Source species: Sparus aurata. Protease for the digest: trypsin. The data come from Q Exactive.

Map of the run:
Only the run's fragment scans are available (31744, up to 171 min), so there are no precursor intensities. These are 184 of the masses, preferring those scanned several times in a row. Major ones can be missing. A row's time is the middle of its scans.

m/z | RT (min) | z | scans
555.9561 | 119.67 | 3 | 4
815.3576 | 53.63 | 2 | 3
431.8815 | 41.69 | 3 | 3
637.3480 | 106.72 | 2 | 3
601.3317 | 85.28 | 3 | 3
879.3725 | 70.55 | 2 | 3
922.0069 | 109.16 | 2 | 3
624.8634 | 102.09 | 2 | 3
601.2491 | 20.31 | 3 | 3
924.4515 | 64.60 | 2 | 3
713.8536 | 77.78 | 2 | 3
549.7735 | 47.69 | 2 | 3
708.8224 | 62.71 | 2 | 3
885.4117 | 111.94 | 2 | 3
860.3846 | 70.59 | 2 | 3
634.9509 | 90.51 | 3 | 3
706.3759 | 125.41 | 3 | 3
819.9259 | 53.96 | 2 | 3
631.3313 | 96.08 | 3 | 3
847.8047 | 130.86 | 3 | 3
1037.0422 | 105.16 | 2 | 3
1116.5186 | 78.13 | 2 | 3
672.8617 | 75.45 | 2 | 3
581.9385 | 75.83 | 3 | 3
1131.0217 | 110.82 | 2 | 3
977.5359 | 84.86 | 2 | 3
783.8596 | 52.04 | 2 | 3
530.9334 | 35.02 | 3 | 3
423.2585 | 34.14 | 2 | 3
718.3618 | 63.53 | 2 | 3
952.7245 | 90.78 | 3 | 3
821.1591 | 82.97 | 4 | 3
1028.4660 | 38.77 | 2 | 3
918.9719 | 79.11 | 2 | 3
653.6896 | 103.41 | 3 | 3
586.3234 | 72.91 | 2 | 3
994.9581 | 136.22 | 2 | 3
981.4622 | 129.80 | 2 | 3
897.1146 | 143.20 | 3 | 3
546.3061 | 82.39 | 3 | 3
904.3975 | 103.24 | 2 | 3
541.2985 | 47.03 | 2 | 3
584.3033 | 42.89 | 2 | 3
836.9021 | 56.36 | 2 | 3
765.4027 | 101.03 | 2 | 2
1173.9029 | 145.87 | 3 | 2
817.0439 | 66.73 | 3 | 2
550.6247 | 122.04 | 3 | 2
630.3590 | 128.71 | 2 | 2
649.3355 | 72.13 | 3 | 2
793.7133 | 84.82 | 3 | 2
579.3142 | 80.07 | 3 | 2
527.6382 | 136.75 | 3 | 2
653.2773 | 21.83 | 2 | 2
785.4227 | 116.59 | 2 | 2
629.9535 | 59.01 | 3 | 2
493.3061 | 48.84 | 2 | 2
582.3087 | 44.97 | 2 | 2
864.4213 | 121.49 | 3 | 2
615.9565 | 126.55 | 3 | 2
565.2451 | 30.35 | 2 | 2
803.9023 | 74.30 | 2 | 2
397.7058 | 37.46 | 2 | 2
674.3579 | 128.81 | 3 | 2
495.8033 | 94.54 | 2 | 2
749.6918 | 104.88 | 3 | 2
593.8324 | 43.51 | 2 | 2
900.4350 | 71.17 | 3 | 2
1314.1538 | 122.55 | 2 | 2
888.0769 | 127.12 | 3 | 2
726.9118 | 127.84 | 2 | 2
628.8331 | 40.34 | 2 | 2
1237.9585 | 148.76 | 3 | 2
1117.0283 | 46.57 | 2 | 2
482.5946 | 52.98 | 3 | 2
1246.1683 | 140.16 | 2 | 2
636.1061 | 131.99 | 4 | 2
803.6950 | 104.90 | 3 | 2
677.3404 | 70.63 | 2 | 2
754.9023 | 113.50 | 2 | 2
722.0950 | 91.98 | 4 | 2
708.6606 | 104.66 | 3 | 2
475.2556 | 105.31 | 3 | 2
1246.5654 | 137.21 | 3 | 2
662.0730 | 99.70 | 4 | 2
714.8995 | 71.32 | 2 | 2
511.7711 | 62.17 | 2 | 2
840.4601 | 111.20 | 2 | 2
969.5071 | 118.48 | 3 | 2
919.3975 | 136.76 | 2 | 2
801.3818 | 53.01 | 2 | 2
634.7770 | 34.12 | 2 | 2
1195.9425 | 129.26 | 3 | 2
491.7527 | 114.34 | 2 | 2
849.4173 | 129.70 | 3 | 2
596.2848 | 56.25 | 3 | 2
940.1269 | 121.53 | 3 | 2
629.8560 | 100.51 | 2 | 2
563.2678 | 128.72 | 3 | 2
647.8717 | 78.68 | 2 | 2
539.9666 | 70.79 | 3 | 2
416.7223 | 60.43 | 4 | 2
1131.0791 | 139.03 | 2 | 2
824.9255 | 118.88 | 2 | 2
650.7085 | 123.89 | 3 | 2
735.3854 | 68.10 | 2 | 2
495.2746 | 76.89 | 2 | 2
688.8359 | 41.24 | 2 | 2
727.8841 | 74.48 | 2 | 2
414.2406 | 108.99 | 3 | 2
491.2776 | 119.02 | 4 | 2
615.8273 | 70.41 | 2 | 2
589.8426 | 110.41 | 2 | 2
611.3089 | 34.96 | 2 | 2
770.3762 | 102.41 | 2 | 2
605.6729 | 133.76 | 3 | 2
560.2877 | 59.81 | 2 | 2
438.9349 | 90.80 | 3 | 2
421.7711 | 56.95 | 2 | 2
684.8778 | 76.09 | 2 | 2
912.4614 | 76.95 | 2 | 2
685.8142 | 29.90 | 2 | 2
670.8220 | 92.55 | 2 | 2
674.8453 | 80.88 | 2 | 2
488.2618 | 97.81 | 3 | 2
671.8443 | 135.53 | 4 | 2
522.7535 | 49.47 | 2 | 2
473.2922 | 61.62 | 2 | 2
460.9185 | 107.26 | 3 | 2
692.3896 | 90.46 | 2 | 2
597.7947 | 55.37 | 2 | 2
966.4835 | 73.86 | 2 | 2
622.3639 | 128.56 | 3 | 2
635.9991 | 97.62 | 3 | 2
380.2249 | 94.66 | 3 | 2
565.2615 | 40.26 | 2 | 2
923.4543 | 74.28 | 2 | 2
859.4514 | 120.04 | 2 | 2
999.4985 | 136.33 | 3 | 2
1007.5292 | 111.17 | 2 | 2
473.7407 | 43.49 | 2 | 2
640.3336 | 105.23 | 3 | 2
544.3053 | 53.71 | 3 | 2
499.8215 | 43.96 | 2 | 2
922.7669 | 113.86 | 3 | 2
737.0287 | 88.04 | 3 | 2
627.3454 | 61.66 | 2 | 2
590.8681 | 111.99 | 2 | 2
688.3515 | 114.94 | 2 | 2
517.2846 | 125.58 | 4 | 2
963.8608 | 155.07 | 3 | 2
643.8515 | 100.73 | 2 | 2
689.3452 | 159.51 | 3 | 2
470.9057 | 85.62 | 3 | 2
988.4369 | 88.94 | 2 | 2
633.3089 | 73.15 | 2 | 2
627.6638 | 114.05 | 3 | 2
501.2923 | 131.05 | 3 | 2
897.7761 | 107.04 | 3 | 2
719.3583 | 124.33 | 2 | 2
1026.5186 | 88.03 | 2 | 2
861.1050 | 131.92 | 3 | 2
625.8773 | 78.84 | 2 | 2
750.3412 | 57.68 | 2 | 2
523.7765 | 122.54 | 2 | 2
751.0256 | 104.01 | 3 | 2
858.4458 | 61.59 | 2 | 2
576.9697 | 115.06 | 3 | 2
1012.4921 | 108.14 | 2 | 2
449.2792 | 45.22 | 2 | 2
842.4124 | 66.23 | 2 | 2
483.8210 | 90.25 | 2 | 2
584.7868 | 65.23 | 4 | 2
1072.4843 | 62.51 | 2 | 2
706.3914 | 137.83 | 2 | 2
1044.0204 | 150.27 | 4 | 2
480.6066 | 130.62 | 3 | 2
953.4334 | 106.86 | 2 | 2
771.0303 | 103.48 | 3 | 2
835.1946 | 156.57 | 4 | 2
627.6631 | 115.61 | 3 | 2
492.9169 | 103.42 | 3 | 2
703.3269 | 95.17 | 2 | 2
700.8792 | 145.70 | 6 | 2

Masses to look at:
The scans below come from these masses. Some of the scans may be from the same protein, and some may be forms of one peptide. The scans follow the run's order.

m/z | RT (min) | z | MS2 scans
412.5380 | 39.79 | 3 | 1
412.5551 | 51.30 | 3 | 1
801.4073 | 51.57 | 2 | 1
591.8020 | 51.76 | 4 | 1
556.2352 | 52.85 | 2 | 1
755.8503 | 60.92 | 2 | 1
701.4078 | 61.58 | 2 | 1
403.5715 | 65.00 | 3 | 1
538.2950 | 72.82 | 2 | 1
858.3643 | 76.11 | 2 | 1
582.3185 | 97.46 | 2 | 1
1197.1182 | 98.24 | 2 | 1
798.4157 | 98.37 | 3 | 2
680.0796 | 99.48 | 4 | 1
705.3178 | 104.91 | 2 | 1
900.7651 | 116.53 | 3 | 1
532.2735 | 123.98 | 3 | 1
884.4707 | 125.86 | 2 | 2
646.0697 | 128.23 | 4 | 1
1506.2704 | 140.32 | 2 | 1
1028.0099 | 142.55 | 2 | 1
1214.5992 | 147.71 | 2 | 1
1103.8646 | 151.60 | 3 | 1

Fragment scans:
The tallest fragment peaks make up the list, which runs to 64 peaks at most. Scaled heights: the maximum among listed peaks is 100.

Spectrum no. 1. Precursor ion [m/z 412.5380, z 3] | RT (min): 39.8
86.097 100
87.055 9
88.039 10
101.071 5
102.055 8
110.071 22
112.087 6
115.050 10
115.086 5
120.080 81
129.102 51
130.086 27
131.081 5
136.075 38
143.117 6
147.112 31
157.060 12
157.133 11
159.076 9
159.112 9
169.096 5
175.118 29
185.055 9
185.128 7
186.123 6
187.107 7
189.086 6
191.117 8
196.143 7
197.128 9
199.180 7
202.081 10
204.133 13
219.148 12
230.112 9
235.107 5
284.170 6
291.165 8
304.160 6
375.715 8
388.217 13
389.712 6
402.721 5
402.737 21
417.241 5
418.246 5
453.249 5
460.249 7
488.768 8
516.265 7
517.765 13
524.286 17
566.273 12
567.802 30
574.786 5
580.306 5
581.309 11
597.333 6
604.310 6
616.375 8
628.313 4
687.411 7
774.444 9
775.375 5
Best candidate: SNDDFRLPSGK
P(correct): 99%
Fragment assignments: Imm-L/I = 86.097 | Imm-F = 120.080 | y1-18 = 129.102 | y1 = 147.112 | y1-17 = 130.086 | y7(2+) = 402.737 | y2 = 204.133 | y9(2+) = 517.765 | y4 = 388.217 | y10-17(2+) = 566.273 | b2 = 202.081 | Imm-D = 88.039 | Imm-N = 87.055 | b2-17 = 185.055 | y3 = 291.165 | y8(2+) = 460.249 | y2-17 = 187.107 | Imm-R-17 = 112.087 | y2-18 = 186.123 | y10(2+) = 574.786

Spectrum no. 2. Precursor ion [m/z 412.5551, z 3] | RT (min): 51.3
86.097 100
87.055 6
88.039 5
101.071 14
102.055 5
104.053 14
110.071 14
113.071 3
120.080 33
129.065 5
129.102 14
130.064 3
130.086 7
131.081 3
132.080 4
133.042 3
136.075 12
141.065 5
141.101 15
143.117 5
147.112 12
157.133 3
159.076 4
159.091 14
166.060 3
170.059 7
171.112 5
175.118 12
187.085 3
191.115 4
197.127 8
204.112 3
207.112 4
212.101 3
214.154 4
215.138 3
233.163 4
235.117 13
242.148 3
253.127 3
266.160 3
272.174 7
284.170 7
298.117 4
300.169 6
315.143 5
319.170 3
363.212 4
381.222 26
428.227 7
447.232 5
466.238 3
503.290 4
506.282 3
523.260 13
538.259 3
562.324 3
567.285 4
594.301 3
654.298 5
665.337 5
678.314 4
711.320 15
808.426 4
Best candidate: LWQIQADPHK
P(correct): 99%
Fragment assignments: Imm-L/I = 86.097 | y3 = 381.222 | Imm-H = 110.071 | Imm-Q = 101.071 | Imm-W = 159.091 | y1-18 = 129.102 | internal PH = 235.117 | y1 = 147.112 | a2 = 272.174 | y1-17 = 130.086 | y2 = 284.170 | b3 = 428.227 | b2 = 300.169 | internal WQ = 315.143 | Imm-D = 88.039 | y5 = 567.285 | y6-17 = 678.314 | y3-18 = 363.212 | internal QI-28 = 214.154 | y3(2+) = 191.115 | y7 = 808.426 | internal QI = 242.148 | y2-18 = 266.160

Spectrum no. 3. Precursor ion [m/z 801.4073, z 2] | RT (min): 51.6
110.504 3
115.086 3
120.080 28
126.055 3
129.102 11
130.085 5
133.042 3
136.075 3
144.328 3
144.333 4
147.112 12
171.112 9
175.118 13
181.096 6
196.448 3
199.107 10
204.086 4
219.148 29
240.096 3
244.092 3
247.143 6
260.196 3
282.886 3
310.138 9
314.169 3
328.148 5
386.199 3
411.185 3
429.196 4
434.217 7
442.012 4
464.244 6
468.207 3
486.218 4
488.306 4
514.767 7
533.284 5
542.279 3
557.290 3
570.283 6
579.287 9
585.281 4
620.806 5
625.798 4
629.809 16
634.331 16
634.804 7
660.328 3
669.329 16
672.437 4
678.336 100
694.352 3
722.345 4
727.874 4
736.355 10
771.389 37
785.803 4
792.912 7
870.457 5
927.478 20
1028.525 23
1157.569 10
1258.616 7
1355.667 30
Best candidate: FVPTETGVHTVC[+57.0215]VR
P(correct): 99%
Fragment assignments: y12(2+) = 678.336 | y6 = 771.389 | y12 = 1355.667 | a2 = 219.148 | Imm-F = 120.080 | y9 = 1028.525 | y8 = 927.478 | y5 = 634.331 | y11(2+) = 629.809 | y12-18(2+) = 669.329 | y1 = 175.118 | y10 = 1157.569 | internal PT = 199.107 | internal PTE-18 = 310.138 | internal PT-28 = 171.112 | y10(2+) = 579.287 | y3 = 434.217 | y11 = 1258.616 | y9(2+) = 514.767 | b2 = 247.143 | internal PT-18 = 181.096 | y8(2+) = 464.244 | y10-18(2+) = 570.283 | y7 = 870.457 | y11-18(2+) = 620.806 | y4 = 533.284 | internal PTE = 328.148 | y13(2+) = 727.874 | internal PTETG = 486.218 | internal PTETGV = 585.281 | internal PTET = 429.196 | Imm-C(cam) = 133.042

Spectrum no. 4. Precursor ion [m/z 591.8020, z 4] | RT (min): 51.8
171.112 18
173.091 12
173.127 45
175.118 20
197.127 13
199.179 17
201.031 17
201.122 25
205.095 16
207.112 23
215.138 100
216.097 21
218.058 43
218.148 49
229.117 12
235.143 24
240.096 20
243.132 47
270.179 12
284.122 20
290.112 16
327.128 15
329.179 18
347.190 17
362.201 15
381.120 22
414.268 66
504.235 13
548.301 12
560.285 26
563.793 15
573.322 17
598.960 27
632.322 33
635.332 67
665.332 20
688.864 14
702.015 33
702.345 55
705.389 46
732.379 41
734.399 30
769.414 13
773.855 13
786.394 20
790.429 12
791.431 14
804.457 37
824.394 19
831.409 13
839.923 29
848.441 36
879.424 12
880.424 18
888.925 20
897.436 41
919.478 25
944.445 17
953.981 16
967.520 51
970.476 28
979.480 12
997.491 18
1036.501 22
Best candidate: LEQSLDSQSLHRPPNSLDEAK
P(correct): 99%
Fragment assignments: a2 = 215.138 | y2 = 218.148 | b2 = 243.132 | y16(2+) = 897.436 | y13(2+) = 732.379 | y11(2+) = 632.322 | y15(2+) = 839.923 | y9 = 970.476 | y15(3+) = 560.285 | y2-17 = 201.122 | y16-17(2+) = 888.925 | y18(3+) = 665.332 | b14-17(2+) = 786.394 | y3-18 = 329.179 | y18(2+) = 997.491 | y3 = 347.190 | y17(2+) = 953.981 | y10(2+) = 563.793 | y12(2+) = 688.864 | y15-17(2+) = 831.409

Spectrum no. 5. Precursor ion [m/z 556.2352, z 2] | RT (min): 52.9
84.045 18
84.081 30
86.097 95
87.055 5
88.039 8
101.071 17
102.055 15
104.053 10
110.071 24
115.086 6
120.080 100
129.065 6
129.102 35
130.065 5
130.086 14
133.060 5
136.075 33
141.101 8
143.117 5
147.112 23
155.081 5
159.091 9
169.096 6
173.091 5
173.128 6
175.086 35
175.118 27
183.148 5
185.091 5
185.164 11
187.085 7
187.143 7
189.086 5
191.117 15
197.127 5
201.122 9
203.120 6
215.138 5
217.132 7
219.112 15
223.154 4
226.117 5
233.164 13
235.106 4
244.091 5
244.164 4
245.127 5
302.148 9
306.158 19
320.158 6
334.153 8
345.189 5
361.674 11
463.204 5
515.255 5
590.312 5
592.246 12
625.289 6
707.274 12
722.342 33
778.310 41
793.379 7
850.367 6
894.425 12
Best candidate: FWADEAC[+57.0215]GR
P(correct): 99%
Fragment assignments: Imm-F = 120.080 | y7 = 778.310 | y1 = 175.118 | a2 = 306.158 | Imm-E-18 = 84.045 | Imm-E = 102.055 | y6 = 707.274 | y5 = 592.246 | Imm-W = 159.091 | Imm-D = 88.039 | b2 = 334.153 | y4 = 463.204

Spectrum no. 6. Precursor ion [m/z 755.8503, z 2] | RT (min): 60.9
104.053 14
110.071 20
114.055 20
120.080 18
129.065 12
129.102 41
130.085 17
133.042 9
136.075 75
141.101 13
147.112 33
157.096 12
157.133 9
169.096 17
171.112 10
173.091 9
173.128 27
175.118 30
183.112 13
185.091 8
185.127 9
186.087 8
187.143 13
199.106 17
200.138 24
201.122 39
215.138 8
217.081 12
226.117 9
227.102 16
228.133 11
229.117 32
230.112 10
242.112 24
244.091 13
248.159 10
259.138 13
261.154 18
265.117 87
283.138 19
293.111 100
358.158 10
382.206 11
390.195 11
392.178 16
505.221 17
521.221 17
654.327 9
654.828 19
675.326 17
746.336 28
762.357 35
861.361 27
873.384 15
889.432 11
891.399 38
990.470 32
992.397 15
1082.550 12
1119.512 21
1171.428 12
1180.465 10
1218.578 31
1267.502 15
Best candidate: YEVEVESGLDENK
P(correct): 99%
Fragment assignments: b2 = 293.111 | a2 = 265.117 | Imm-Y = 136.075 | y1-18 = 129.102 | internal EV-28 = 201.122 | y8 = 891.399 | y7 = 762.357 | y1 = 147.112 | y9 = 990.470 | internal EV = 229.117 | y11 = 1218.578 | y10 = 1119.512 | y2 = 261.154 | y1-17 = 130.085 | y6 = 675.326 | b4 = 521.221 | y4 = 505.221 | b3 = 392.178 | y8-18 = 873.384 | internal EN = 244.091 | internal ES = 217.081 | y3 = 390.195 | internal GL = 171.112 | internal EVE = 358.158

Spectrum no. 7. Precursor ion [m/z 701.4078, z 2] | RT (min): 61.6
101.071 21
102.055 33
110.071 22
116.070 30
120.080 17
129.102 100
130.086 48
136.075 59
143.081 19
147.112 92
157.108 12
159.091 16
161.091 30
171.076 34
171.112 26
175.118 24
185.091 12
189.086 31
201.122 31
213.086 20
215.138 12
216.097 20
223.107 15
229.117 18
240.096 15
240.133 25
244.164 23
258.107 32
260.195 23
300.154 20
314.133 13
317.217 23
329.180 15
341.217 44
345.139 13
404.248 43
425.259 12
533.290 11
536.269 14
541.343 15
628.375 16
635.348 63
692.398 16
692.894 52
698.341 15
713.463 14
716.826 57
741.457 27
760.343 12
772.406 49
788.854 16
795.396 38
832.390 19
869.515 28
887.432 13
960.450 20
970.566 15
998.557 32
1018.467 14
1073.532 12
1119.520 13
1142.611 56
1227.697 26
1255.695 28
Best candidate: RLTVASLQESGLK
P(correct): 95%
Fragment assignments: y1-18 = 129.102 | y1 = 147.112 | b11 = 1142.611 | p-17(2+) = 692.894 | y1-17 = 130.086 | y4 = 404.248 | Imm-E = 102.055 | b9 = 998.557 | b8 = 869.515 | b12 = 1255.695 | b7 = 741.457 | y12-18 = 1227.697 | y3 = 317.217 | y2 = 260.195 | Imm-Q = 101.071 | b6 = 628.375 | p-18(2+) = 692.398 | b5 = 541.343 | internal SLQ = 329.180 | a9 = 970.566 | a7 = 713.463 | internal QES = 345.139 | y5 = 533.290

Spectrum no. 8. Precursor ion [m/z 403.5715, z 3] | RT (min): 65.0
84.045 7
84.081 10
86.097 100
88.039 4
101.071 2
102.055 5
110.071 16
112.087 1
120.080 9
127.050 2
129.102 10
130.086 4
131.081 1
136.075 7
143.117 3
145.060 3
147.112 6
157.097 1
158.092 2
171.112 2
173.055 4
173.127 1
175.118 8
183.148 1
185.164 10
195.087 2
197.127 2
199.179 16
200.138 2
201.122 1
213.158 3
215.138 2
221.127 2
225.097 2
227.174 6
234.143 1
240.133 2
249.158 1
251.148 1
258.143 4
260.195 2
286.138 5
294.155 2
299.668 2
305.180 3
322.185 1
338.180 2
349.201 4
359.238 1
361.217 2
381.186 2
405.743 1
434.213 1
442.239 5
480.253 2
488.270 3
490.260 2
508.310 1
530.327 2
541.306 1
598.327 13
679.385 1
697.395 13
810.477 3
Best candidate: DGLIIVGVHSAK
P(correct): 99%
Fragment assignments: Imm-L/I = 86.097 | internal LI-28 = 199.179 | Imm-H = 110.071 | y6 = 598.327 | y7 = 697.395 | y1-18 = 129.102 | internal IV-28 = 185.164 | Imm-K-17 = 84.081 | internal LI = 227.174 | y1 = 147.112 | b3 = 286.138 | y4 = 442.239 | a1 = 88.039 | b2 = 173.055 | a3 = 258.143 | y1-17 = 130.086 | y7(2+) = 349.201 | internal GL-28 = 143.117 | internal IV = 213.158 | a2 = 145.060 | y8 = 810.477 | y3 = 305.180 | internal HS = 225.097 | y6(2+) = 299.668 | internal GL = 171.112 | internal GVHS = 381.186 | y2-18 = 200.138 | internal GVH = 294.155 | y8(2+) = 405.743 | y2-17 = 201.122 | y7-18 = 679.385 | internal VG = 157.097 | y5 = 541.306

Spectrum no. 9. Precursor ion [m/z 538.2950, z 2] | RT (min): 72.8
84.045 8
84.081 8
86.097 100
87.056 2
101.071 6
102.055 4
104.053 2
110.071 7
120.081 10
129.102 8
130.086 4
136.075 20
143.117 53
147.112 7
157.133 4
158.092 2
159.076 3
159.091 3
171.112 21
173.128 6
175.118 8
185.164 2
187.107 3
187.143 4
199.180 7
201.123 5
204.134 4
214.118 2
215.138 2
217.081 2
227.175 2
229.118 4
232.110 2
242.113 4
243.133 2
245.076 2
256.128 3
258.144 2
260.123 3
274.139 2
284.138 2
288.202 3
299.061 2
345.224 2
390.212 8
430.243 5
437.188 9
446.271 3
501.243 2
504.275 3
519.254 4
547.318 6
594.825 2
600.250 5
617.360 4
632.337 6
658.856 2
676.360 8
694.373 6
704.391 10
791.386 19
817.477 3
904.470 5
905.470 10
Best candidate: AVSSVIEWGK
P(correct): 95%
Fragment assignments: Imm-L/I = 86.097 | a2 = 143.117 | b2 = 171.112 | y8 = 905.470 | y1-18 = 129.102 | Imm-K-17 = 84.081 | y3 = 390.212 | Imm-E-18 = 84.045 | y1 = 147.112 | y5 = 632.337 | Imm-E = 102.055 | y2 = 204.134 | y4 = 519.254 | y1-17 = 130.086 | internal VSS-18 = 256.128 | Imm-W = 159.091 | y2-17 = 187.107 | internal VSS = 274.139 | b3 = 258.144 | internal IE-28 = 215.138 | internal IE = 243.133 | y4-18 = 501.243
Probable second peptide in the scan: TGTLSLSELR/2 at m/z 538.80, with b2 = 159.076 | y1 = 175.118 | b3 = 260.123 | y2 = 288.202 | y4 = 504.275 | y5 = 617.360 | y6 = 704.391 | y7 = 817.477

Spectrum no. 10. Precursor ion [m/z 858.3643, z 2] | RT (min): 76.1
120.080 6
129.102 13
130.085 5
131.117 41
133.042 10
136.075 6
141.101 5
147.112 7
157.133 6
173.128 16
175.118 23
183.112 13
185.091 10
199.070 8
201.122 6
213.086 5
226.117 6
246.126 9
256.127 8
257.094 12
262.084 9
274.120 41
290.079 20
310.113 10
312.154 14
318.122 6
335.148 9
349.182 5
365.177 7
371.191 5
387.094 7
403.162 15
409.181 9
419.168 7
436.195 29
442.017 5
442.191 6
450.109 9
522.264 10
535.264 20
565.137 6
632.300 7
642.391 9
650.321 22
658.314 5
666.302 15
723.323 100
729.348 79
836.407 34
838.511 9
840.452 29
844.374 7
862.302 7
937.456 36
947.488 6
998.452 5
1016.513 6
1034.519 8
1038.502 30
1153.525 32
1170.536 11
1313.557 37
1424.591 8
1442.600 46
Best candidate: LC[+57.0215]EC[+57.0215]DTTLGMVTC[+57.0215]R
P(correct): 99%
Fragment assignments: y6 = 723.323 | y12 = 1442.600 | b2 = 274.120 | y11 = 1313.557 | y8 = 937.456 | y7 = 836.407 | y10 = 1153.525 | y9 = 1038.502 | y3 = 436.195 | y1 = 175.118 | y4 = 535.264 | internal C[+57.0215]E = 290.079 | internal VT-28 = 173.128 | y5 = 666.302 | b3 = 403.162 | internal VT-18 = 183.112 | Imm-C(cam) = 133.042 | internal C[+57.0215]EC[+57.0215] = 450.109 | internal TC[+57.0215] = 262.084 | y2 = 335.148 | a2 = 246.126 | y12-18 = 1424.591 | b7-18 = 862.302 | y3-17 = 419.168 | internal C[+57.0215]EC[+57.0215]D = 565.137 | internal VT = 201.122 | y2-17 = 318.122

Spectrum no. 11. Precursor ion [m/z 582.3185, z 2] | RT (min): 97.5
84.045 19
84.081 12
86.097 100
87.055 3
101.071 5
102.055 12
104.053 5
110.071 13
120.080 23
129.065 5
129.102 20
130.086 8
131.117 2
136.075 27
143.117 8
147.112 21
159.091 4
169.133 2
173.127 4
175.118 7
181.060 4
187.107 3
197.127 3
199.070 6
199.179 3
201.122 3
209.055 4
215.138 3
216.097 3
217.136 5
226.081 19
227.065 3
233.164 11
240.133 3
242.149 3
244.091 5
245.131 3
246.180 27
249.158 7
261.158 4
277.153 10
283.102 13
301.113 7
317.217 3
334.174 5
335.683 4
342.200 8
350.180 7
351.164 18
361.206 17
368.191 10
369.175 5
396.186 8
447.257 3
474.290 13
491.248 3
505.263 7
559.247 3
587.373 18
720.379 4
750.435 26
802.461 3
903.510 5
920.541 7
Best candidate: ENGLYLIDVK
P(correct): 99%
Fragment assignments: Imm-L/I = 86.097 | Imm-Y = 136.075 | y2 = 246.180 | y6 = 750.435 | y1 = 147.112 | y1-18 = 129.102 | b2-18 = 226.081 | Imm-E-18 = 84.045 | y5 = 587.373 | y3 = 361.206 | b3-18 = 283.102 | y4 = 474.290 | a1 = 102.055 | Imm-K-17 = 84.081 | internal LY = 277.153 | y1-17 = 130.086 | b4-18 = 396.186 | internal LID = 342.200 | internal LY-28 = 249.158 | b3 = 301.113 | y8 = 920.541 | internal YLID = 505.263 | b2 = 244.091 | y8-17 = 903.510 | internal GLY = 334.174 | b2-17 = 227.065 | Imm-N = 87.055 | b5-18 = 559.247 | internal GLYL = 447.257 | a2 = 216.097

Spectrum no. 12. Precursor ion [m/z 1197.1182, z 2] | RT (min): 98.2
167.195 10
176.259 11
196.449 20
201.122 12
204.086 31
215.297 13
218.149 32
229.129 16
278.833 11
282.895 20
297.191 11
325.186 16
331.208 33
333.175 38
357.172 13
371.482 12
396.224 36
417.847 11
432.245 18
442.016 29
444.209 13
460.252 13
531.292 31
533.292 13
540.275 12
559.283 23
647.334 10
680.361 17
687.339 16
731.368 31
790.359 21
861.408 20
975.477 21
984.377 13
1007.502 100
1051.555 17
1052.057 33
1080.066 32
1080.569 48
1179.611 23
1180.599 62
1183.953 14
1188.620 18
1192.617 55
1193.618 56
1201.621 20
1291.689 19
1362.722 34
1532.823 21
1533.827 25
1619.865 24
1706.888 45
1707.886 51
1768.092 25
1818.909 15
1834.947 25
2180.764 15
Best candidate: AYGPGLQSSGLAVGKPTEFTVDAK
P(correct): 99%
Fragment assignments: y9 = 1007.502 | y11+i = 1193.618 | y11 = 1192.617 | y17+i = 1707.886 | y22(2+)+i = 1080.569 | y17 = 1706.888 | y3 = 333.175 | internal PGLQ = 396.224 | y13 = 1362.722 | y21(2+)+i = 1052.057 | y2 = 218.149 | y22(2+) = 1080.066 | a6 = 531.292 | y18 = 1834.947 | y15+i = 1533.827 | y16 = 1619.865 | b6 = 559.283 | y15 = 1532.823 | b9 = 861.408 | b13 = 1201.621 | y12 = 1291.689 | y4 = 432.245 | y21(2+) = 1051.555 | y6 = 680.361 | b7 = 687.339 | internal GPGL = 325.186 | y5 = 533.292 | y2-17 = 201.122

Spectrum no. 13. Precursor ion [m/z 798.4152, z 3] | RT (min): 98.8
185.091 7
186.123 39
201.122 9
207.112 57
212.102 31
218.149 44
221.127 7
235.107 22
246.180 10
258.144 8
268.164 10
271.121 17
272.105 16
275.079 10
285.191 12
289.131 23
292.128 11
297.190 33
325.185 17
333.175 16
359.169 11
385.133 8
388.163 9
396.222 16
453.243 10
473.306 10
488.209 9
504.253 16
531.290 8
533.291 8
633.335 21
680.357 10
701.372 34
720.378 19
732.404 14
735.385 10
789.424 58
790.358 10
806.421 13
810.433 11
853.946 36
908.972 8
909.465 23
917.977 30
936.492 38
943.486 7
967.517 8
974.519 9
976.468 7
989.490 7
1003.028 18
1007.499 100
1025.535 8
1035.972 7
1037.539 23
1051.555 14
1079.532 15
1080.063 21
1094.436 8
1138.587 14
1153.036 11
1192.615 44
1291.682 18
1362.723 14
The same neutral mass as scan 12, at another charge. The peaks in common include scan 12's y5, y6, y9, y11, y12, y13, y21(2+) and y22(2+).
Best candidate: AYGPGLQSSGLAVGKPTEFTVDAK
P(correct): 99%
Fragment assignments: y9 = 1007.499 | a2 = 207.112 | y11 = 1192.615 | y2 = 218.149 | internal GK = 186.123 | y17(2+) = 853.946 | y21(3+) = 701.372 | internal GPG = 212.102 | y18(2+) = 917.977 | y18-17(2+) = 909.465 | b2 = 235.107 | y22(2+) = 1080.063 | y22(3+) = 720.378 | y20(2+) = 1003.028 | y12 = 1291.682 | internal GPGL = 325.185 | internal PGLQ = 396.222 | y3 = 333.175 | y9(2+) = 504.253 | b22-18(2+) = 1079.532 | y13 = 1362.723 | y21(2+) = 1051.555 | internal VGK = 285.191 | b3 = 292.128 | y16(2+) = 810.433 | internal PGL = 268.164 | y6 = 680.357 | y19(2+) = 974.519 | y2-17 = 201.122 | y5 = 533.291 | y5-18(2+) = 258.144 | y18-18(2+) = 908.972 | y9-18 = 989.490

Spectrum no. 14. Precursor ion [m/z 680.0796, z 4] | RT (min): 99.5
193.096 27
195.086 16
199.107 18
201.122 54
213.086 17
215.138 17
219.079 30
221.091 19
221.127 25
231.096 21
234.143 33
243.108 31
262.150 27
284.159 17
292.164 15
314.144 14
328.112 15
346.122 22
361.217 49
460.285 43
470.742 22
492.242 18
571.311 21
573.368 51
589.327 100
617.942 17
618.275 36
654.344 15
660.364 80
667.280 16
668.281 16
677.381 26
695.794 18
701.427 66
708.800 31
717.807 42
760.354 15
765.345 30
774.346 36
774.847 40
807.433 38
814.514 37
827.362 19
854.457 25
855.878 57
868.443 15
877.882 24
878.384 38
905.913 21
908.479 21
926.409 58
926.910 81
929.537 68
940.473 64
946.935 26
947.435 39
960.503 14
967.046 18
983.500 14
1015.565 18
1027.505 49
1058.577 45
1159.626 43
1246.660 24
Best candidate: C[+57.0215]TYKPTMEGQHTIYVTFAGGQISK
P(correct): 90%
Fragment assignments: y6 = 589.327 | y7 = 660.364 | b14(2+) = 855.878 | b12(2+) = 717.807 | b13(2+)+i = 774.847 | b16-18(2+)+i = 947.435 | y8 = 807.433 | b13(2+) = 774.346 | y2 = 234.143 | b12-18(2+) = 708.800 | internal GGQ = 243.108 | b13-18(2+) = 765.345 | b16-18(2+) = 946.935 | y6-18 = 571.311 | y9 = 908.479 | b11(2+) = 667.280 | internal AGGQ = 314.144

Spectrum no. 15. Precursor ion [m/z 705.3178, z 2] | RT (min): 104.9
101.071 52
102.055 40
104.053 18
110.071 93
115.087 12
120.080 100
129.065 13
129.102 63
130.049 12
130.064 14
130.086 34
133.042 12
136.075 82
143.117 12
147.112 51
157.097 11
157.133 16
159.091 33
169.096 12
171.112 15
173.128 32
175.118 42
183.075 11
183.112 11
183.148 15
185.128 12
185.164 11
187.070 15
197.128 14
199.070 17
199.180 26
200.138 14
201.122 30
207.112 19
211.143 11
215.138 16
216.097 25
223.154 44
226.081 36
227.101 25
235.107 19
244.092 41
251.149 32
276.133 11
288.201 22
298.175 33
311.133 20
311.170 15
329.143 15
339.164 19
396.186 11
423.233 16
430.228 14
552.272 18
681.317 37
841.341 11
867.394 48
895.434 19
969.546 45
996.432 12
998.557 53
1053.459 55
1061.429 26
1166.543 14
Best candidate: ENLGEWEETFR
P(correct): 99%
Fragment assignments: Imm-F = 120.080 | y8 = 1053.459 | y6 = 867.394 | y1 = 175.118 | b2 = 244.092 | a1 = 102.055 | y5 = 681.317 | b2-18 = 226.081 | Imm-W = 159.091 | a2 = 216.097 | b3-18 = 339.164 | y4 = 552.272 | y3 = 423.233 | y9 = 1166.543 | y7 = 996.432 | b4-18 = 396.186

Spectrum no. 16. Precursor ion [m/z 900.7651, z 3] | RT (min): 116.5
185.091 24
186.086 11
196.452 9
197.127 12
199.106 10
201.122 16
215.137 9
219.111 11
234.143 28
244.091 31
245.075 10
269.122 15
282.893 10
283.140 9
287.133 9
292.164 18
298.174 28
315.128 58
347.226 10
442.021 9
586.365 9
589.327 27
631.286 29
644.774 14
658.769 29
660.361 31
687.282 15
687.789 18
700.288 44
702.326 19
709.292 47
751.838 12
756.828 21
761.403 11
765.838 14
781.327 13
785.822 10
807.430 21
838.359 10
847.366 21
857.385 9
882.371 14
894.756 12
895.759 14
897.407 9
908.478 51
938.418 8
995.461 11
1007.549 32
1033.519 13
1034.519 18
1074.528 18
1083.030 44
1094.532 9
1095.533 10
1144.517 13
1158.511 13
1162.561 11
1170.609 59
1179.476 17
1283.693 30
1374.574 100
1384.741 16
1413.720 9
Against scan 14, this peptide measures about 17.02 Da lighter. Recurring here: that scan's y2, y6, y7, y8 and y9. Moved by the same mass, divided by the ion's charge: that scan's b11(2+) to 658.769, b12(2+) to 709.292, b13(2+) to 765.838, b14(2+) to 847.366.
Best candidate: C[+39.9949]TYKPTMEGQHTIYVTFAGGQISK
P(correct): 70%
Fragment assignments: y11 = 1170.609 | internal EGQ = 315.128 | y9 = 908.478 | b12(2+) = 709.292 | b12-18(2+) = 700.288 | y20(2+) = 1083.030 | y10 = 1007.549 | y7 = 660.361 | y12 = 1283.693 | b11(2+) = 658.769 | y2 = 234.143 | y6 = 589.327 | b14(2+) = 847.366 | b13-18(2+) = 756.828 | y8 = 807.430 | internal YK = 292.164 | y20-17(2+) = 1074.528 | b10 = 1179.476 | y13 = 1384.741 | internal VT = 201.122 | b13(2+) = 765.838 | p-18(3+) = 894.756 | internal TI-18 = 197.127 | internal GQ = 186.086 | internal FA = 219.111 | y14(2+) = 761.403 | y3 = 347.226 | internal PT = 199.106 | b14-18(2+) = 838.359 | internal TI = 215.137 | b16-18(2+) = 938.418

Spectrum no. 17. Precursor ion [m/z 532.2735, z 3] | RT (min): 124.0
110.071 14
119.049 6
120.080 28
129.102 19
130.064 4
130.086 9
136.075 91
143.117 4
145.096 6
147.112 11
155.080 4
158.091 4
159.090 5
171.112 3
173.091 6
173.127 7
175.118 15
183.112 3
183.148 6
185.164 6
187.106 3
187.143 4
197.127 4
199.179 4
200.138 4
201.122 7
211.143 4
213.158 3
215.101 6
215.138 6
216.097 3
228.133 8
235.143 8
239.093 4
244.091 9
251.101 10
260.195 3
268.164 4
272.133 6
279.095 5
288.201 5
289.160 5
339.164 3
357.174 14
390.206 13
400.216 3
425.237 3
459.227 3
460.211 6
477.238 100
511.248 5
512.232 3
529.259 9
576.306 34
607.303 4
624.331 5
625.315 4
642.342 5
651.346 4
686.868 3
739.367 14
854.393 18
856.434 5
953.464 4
Best candidate: ATLNELVDYVSTNR
P(correct): 99%
Fragment assignments: y4 = 477.238 | Imm-Y = 136.075 | y5 = 576.306 | y7 = 854.393 | y1 = 175.118 | y6 = 739.367 | internal LNE = 357.174 | y3 = 390.206 | internal DY-28 = 251.101 | internal NE = 244.091 | b5 = 529.259 | internal LN = 228.133 | b2 = 173.091 | y2-17 = 272.133 | internal LV-28 = 185.164 | a2 = 145.096 | internal TL = 215.138 | internal VD = 215.101 | y4-17 = 460.211 | y2 = 289.160 | b6-18 = 624.331 | b8 = 856.434 | b6 = 642.342 | b5-18 = 511.248 | internal DY = 279.095 | b6-17 = 625.315 | b3-18 = 268.164 | y8 = 953.464 | internal LN-28 = 200.138 | internal TL-28 = 187.143 | internal TL-18 = 197.127 | y1-17 = 158.091 | b2-18 = 155.080 | internal VS = 187.106 | y4-18 = 459.227 | internal LV = 213.158 | internal LNE-18 = 339.164 | b4 = 400.216 | internal TN = 216.097 | b5-17 = 512.232

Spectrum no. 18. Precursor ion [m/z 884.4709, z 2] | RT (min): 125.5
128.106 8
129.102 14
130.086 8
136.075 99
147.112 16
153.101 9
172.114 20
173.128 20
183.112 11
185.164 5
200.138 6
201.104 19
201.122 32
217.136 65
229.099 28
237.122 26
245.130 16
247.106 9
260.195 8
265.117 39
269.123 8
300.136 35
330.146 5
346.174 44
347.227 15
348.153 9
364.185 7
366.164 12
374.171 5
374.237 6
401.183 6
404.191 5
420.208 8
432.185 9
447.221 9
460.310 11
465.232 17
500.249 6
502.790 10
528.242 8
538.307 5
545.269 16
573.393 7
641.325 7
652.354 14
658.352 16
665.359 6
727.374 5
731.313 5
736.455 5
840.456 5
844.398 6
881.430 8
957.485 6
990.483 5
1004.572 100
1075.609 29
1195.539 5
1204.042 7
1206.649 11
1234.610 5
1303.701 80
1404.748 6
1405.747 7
Best candidate: VTYTPMAPGNYLISIK
P(correct): 99%
Fragment assignments: y9 = 1004.572 | Imm-Y = 136.075 | y12 = 1303.701 | b3-18 = 346.174 | internal TY = 265.117 | internal PMA = 300.136 | b2 = 201.122 | y10 = 1075.609 | internal PM = 229.099 | internal TY-28 = 237.122 | a2 = 173.128 | internal PM-28 = 201.104 | b4 = 465.232 | internal PGNYL = 545.269 | y1 = 147.112 | internal PGNYLI = 658.352 | y3 = 347.227 | y12(2+) = 652.354 | y1-18 = 129.102 | internal TYT = 366.164 | b2-18 = 183.112 | y11 = 1206.649 | y4 = 460.310 | y9(2+) = 502.790 | internal PGNY = 432.185 | internal TY-18 = 247.106 | b4-18 = 447.221 | internal TYT-18 = 348.153 | internal PGN = 269.123 | y2 = 260.195 | y1-17 = 130.086 | y5 = 573.393 | y13+i = 1405.747 | b3 = 364.185 | internal TPMA = 401.183 | y13 = 1404.748 | y6 = 736.455 | b11 = 1195.539 | y10(2+) = 538.307 | internal TPM = 330.146
Probable second peptide in the scan: MIEYDIDRVVYEEDSEYQNIK/3 at m/z 884.42, with b2 = 245.130 | b3 = 374.171 | y3 = 374.237 | y5 = 665.359 | y7 = 881.430 | b10 = 1234.610

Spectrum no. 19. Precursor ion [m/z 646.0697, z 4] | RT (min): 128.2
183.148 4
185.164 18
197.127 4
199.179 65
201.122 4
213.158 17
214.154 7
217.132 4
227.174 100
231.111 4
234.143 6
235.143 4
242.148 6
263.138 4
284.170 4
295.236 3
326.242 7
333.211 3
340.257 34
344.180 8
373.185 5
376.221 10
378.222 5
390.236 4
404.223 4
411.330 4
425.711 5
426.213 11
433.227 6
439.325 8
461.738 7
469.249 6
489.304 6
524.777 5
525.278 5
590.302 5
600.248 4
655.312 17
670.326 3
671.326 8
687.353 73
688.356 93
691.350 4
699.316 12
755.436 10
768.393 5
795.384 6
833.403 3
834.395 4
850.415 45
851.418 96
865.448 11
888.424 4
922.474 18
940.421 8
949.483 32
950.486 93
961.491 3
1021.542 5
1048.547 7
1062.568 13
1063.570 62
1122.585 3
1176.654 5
Best candidate: YNGQHVPGSPFQFTVGPLGEGGAHK
P(correct): 90%
Fragment assignments: y10 = 922.474 | y7 = 655.312 | b6 = 699.316 | y9 = 865.448 | a6 = 671.326 | b9 = 940.421 | y10(2+) = 461.738 | y5 = 469.249 | y9(2+) = 433.227 | y8 = 768.393 | y11 = 1021.542 | b5 = 600.248 | y2 = 284.170 | y12 = 1122.585
Probable second peptide in the scan: LLIVYPWTQR/2 at m/z 644.87, with b2 = 227.174 | b3 = 340.257 | y3 = 404.223 | b4 = 439.325 | y4 = 590.302 | y5 = 687.353 | y6 = 850.415 | y7 = 949.483 | y8 = 1062.568

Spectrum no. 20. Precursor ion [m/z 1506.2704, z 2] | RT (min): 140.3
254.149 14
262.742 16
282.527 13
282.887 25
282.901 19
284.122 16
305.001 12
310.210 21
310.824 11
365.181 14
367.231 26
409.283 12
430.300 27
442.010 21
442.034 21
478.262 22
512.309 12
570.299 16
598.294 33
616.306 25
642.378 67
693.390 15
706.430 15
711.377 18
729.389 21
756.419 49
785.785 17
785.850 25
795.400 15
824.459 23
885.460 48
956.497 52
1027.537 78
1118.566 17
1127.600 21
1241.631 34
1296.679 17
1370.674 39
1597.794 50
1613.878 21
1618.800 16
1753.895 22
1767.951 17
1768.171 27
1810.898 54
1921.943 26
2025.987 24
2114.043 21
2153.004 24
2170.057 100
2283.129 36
Best candidate: SFQGPVLIGSSQGGVNIEDVAAENPDAIVK
P(correct): 99%
Fragment assignments: y22 = 2170.057 | y10 = 1027.537 | y6 = 642.378 | y18 = 1810.898 | y9 = 956.497 | y15 = 1597.794 | y7 = 756.419 | y8 = 885.460 | y13 = 1370.674 | y23 = 2283.129 | y12 = 1241.631 | b6-18 = 598.294 | y4 = 430.300 | internal GPVL = 367.231 | y19-17 = 1921.943 | b6 = 616.306 | y20 = 2025.987 | y22-17 = 2153.004 | b8-18 = 824.459 | y17 = 1753.895 | b7 = 729.389 | internal PVL = 310.210 | b7-18 = 711.377 | y26(2+) = 1296.679 | internal PDA = 284.122 | internal GPV = 254.149

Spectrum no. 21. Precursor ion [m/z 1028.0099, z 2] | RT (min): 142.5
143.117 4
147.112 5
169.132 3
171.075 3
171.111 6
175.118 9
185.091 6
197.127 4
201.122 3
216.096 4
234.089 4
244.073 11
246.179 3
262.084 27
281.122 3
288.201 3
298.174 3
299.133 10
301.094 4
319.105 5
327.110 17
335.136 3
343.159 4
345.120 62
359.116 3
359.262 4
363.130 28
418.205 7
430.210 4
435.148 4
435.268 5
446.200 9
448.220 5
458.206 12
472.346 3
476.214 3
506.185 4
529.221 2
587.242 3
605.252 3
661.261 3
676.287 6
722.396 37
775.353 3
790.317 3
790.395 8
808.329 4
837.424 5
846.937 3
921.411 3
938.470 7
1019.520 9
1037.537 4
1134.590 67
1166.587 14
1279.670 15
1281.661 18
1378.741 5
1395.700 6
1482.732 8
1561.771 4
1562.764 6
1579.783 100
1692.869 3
Best candidate: C[+57.0215]TTLPSNFPVTDGMVFLR
P(correct): 99%
Fragment assignments: y14 = 1579.783 | y10 = 1134.590 | b3-18 = 345.120 | y6 = 722.396 | b3 = 363.130 | b2 = 262.084 | y11 = 1281.661 | b4-18 = 458.206 | b2-18 = 244.073 | internal PSN = 299.133 | internal PSNF = 446.200 | y1 = 175.118 | y9-18 = 1019.520 | y14(2+) = 790.395 | y13 = 1482.732 | y8 = 938.470 | y12 = 1395.700 | y14-17 = 1562.764 | internal PS = 185.091 | y3 = 435.268 | y7 = 837.424 | a4 = 448.220 | a2 = 234.089 | y9 = 1037.537 | y14-18 = 1561.771 | internal PV = 197.127 | b8 = 921.411 | internal PSN-18 = 281.122 | y15 = 1692.869 | internal PV-28 = 169.132 | internal LPS = 298.174 | internal VT = 201.122 | a3 = 335.136 | y2 = 288.201 | b4 = 476.214 | y15(2+) = 846.937

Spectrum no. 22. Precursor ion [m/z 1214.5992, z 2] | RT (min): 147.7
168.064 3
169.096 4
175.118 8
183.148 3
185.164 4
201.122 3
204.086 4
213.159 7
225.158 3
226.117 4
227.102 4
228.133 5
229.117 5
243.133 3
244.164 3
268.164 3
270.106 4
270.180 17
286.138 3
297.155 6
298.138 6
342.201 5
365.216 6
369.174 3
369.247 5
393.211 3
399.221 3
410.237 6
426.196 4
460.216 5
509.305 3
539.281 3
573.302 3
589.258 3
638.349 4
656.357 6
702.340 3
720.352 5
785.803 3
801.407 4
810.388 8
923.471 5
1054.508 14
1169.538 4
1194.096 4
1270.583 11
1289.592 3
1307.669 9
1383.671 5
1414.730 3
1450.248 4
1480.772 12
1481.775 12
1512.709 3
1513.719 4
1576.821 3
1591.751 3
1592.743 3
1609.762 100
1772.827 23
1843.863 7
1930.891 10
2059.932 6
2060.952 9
Best candidate: GVLVESAYPEITDMIC[+57.0215]TNIFR
P(correct): 99%
Fragment assignments: y13 = 1609.762 | y14 = 1772.827 | b3 = 270.180 | y8 = 1054.508 | y10 = 1270.583 | y16 = 1930.891 | y17+i = 2060.952 | y6 = 810.388 | y1 = 175.118 | internal VL = 213.159 | y15 = 1843.863 | b7 = 656.357 | y17 = 2059.932 | internal NI = 228.133 | y11 = 1383.671 | internal LVE = 342.201 | y7 = 923.471 | internal VE = 229.117 | b4 = 369.247 | y9 = 1169.538 | y12+i = 1513.719 | b7-18 = 638.349 | b8-18 = 801.407 | internal VL-28 = 185.164 | internal PE = 227.102 | y13-17 = 1592.743 | internal VE-28 = 201.122 | internal EI = 243.133 | y12 = 1512.709 | y13-18 = 1591.751

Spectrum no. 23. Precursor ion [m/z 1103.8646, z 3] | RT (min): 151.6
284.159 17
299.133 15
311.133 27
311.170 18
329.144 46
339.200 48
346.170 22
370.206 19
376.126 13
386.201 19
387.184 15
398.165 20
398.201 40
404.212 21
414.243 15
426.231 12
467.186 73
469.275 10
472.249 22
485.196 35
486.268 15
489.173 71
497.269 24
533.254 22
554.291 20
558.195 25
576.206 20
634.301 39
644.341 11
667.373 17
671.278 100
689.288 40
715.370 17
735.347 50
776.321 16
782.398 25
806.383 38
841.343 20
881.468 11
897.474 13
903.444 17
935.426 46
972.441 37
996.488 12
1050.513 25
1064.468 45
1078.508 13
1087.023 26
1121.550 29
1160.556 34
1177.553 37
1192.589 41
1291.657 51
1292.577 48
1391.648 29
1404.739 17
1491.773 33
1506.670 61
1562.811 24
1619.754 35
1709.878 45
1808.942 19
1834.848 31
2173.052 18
Best candidate: [+42.0106]-ASQC[+57.0215]SLSTLFPIQSQLDVDLEEATTEQEK
P(correct): 99%
Fragment assignments: b6-18 = 671.278 | b4 = 489.173 | y13 = 1506.670 | y6 = 735.347 | internal PIQ = 339.200 | y11 = 1292.577 | b3 = 329.144 | y8 = 935.426 | y9 = 1064.468 | b6 = 689.288 | y5 = 634.301 | y7 = 806.383 | b9-18 = 972.441 | y10 = 1177.553 | y14 = 1619.754 | y20(2+) = 1160.556 | y16 = 1834.848 | y12 = 1391.648 | b3-18 = 311.133 | y19(2+) = 1087.023 | b5-18 = 558.195 | y4 = 533.254 | y3 = 404.212 | internal PIQSQ = 554.291 | b5 = 576.206 | y3-18 = 386.201 | y19 = 2173.052 | internal PIQSQL = 667.373 | b7 = 776.321 | y3-17 = 387.184 | internal FPIQ = 486.268 | internal SQC[+57.0215] = 376.126 | y19-17(2+) = 1078.508 | internal PIQS = 426.231
Probable second peptide in the scan: SPNVVFASIVAAFSTATEAPAR/2 at m/z 1103.59, with b3 = 299.133 | b4 = 398.201 | y4 = 414.243 | b5 = 497.269 | b6 = 644.341 | b7 = 715.370 | y9 = 903.444 | y10 = 1050.513 | y11 = 1121.550 | y12 = 1192.589 | y13 = 1291.657 | y14 = 1404.739 | b15 = 1491.773 | b16 = 1562.811 | y17 = 1709.878 | y18 = 1808.942

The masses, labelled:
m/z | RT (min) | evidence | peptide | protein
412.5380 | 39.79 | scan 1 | SNDDFRLPSGK | FCGBP
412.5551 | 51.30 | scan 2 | LWQIQADPHK | SAMHD1
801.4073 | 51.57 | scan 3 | FVPTETGVHTVC[+57.0215]VR | flna
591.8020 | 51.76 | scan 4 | LEQSLDSQSLHRPPNSLDEAK | APAF1
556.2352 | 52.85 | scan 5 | FWADEAC[+57.0215]GR | FCGBP
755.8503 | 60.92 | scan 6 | YEVEVESGLDENK | APAF1
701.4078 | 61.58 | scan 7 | RLTVASLQESGLK | flna
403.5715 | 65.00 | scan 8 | DGLIIVGVHSAK | NHLRC2
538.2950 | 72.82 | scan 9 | AVSSVIEWGK | FCGBP
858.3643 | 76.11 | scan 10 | LC[+57.0215]EC[+57.0215]DTTLGMVTC[+57.0215]R | FCGBP
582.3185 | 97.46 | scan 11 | ENGLYLIDVK | flna
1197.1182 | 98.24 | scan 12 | AYGPGLQSSGLAVGKPTEFTVDAK | flna
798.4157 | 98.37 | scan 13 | AYGPGLQSSGLAVGKPTEFTVDAK | flna
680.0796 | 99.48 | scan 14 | C[+57.0215]TYKPTMEGQHTIYVTFAGGQISK | flna
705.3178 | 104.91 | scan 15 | ENLGEWEETFR | SAMHD1
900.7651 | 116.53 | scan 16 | C[+39.9949]TYKPTMEGQHTIYVTFAGGQISK (uncertain) | flna, if the peptide is right
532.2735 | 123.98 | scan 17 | ATLNELVDYVSTNR | PPP2R5A
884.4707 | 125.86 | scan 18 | VTYTPMAPGNYLISIK | flna
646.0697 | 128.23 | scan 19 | YNGQHVPGSPFQFTVGPLGEGGAHK | flna
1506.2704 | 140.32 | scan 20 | SFQGPVLIGSSQGGVNIEDVAAENPDAIVK | SUCLA2
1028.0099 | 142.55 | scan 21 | C[+57.0215]TTLPSNFPVTDGMVFLR | Arachidonate lipoxygenase 3 (A0A671X3Q8)
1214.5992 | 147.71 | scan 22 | GVLVESAYPEITDMIC[+57.0215]TNIFR | PPP2R5A
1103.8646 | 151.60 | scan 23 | [+42.0106]-ASQC[+57.0215]SLSTLFPIQSQLDVDLEEATTEQEK | NHLRC2

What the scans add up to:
- Scans 1, 5, 9 and 10: 4 peptides of Fc gamma binding protein (FCGBP, A0A671TVG4). These scans cover residues 1769-1778, 1956-1978 and 2536-2546 of its 2948 residues.
- Scans 2 and 15: 2 peptides of Deoxynucleoside triphosphate triphosphohydrolase SAMHD1 (SAMHD1, A0A671W7M4). These scans cover residues 50-60 and 98-107 of its 626 residues.
- Scans 3, 7, 11, 12, 13, 14, 18 and 19: 7 peptides of Filamin A (flna, A0A671TL89). These scans cover residues 444-467, 679-702, 2119-2157, 2251-2263, 2313-2322 and 2402-2417 of its 2561 residues. Scan 16 may belong here too.
- Scans 4 and 6: 2 peptides of Apoptotic protease-activating factor 1 (APAF1, A0A671VQ00). These scans cover residues 208-228 and 282-294 of its 1239 residues.
- Scans 8 and 23: 2 peptides of NHL repeat-containing protein 2 (NHLRC2, A0A671X1Z6). These scans cover residues 2-30 and 106-117 of its 719 residues.
- Scans 17 and 22: 2 peptides of Serine/threonine protein phosphatase 2A regulatory subunit (PPP2R5A, A0A671VE42). These scans cover residues 88-122 of its 521 residues.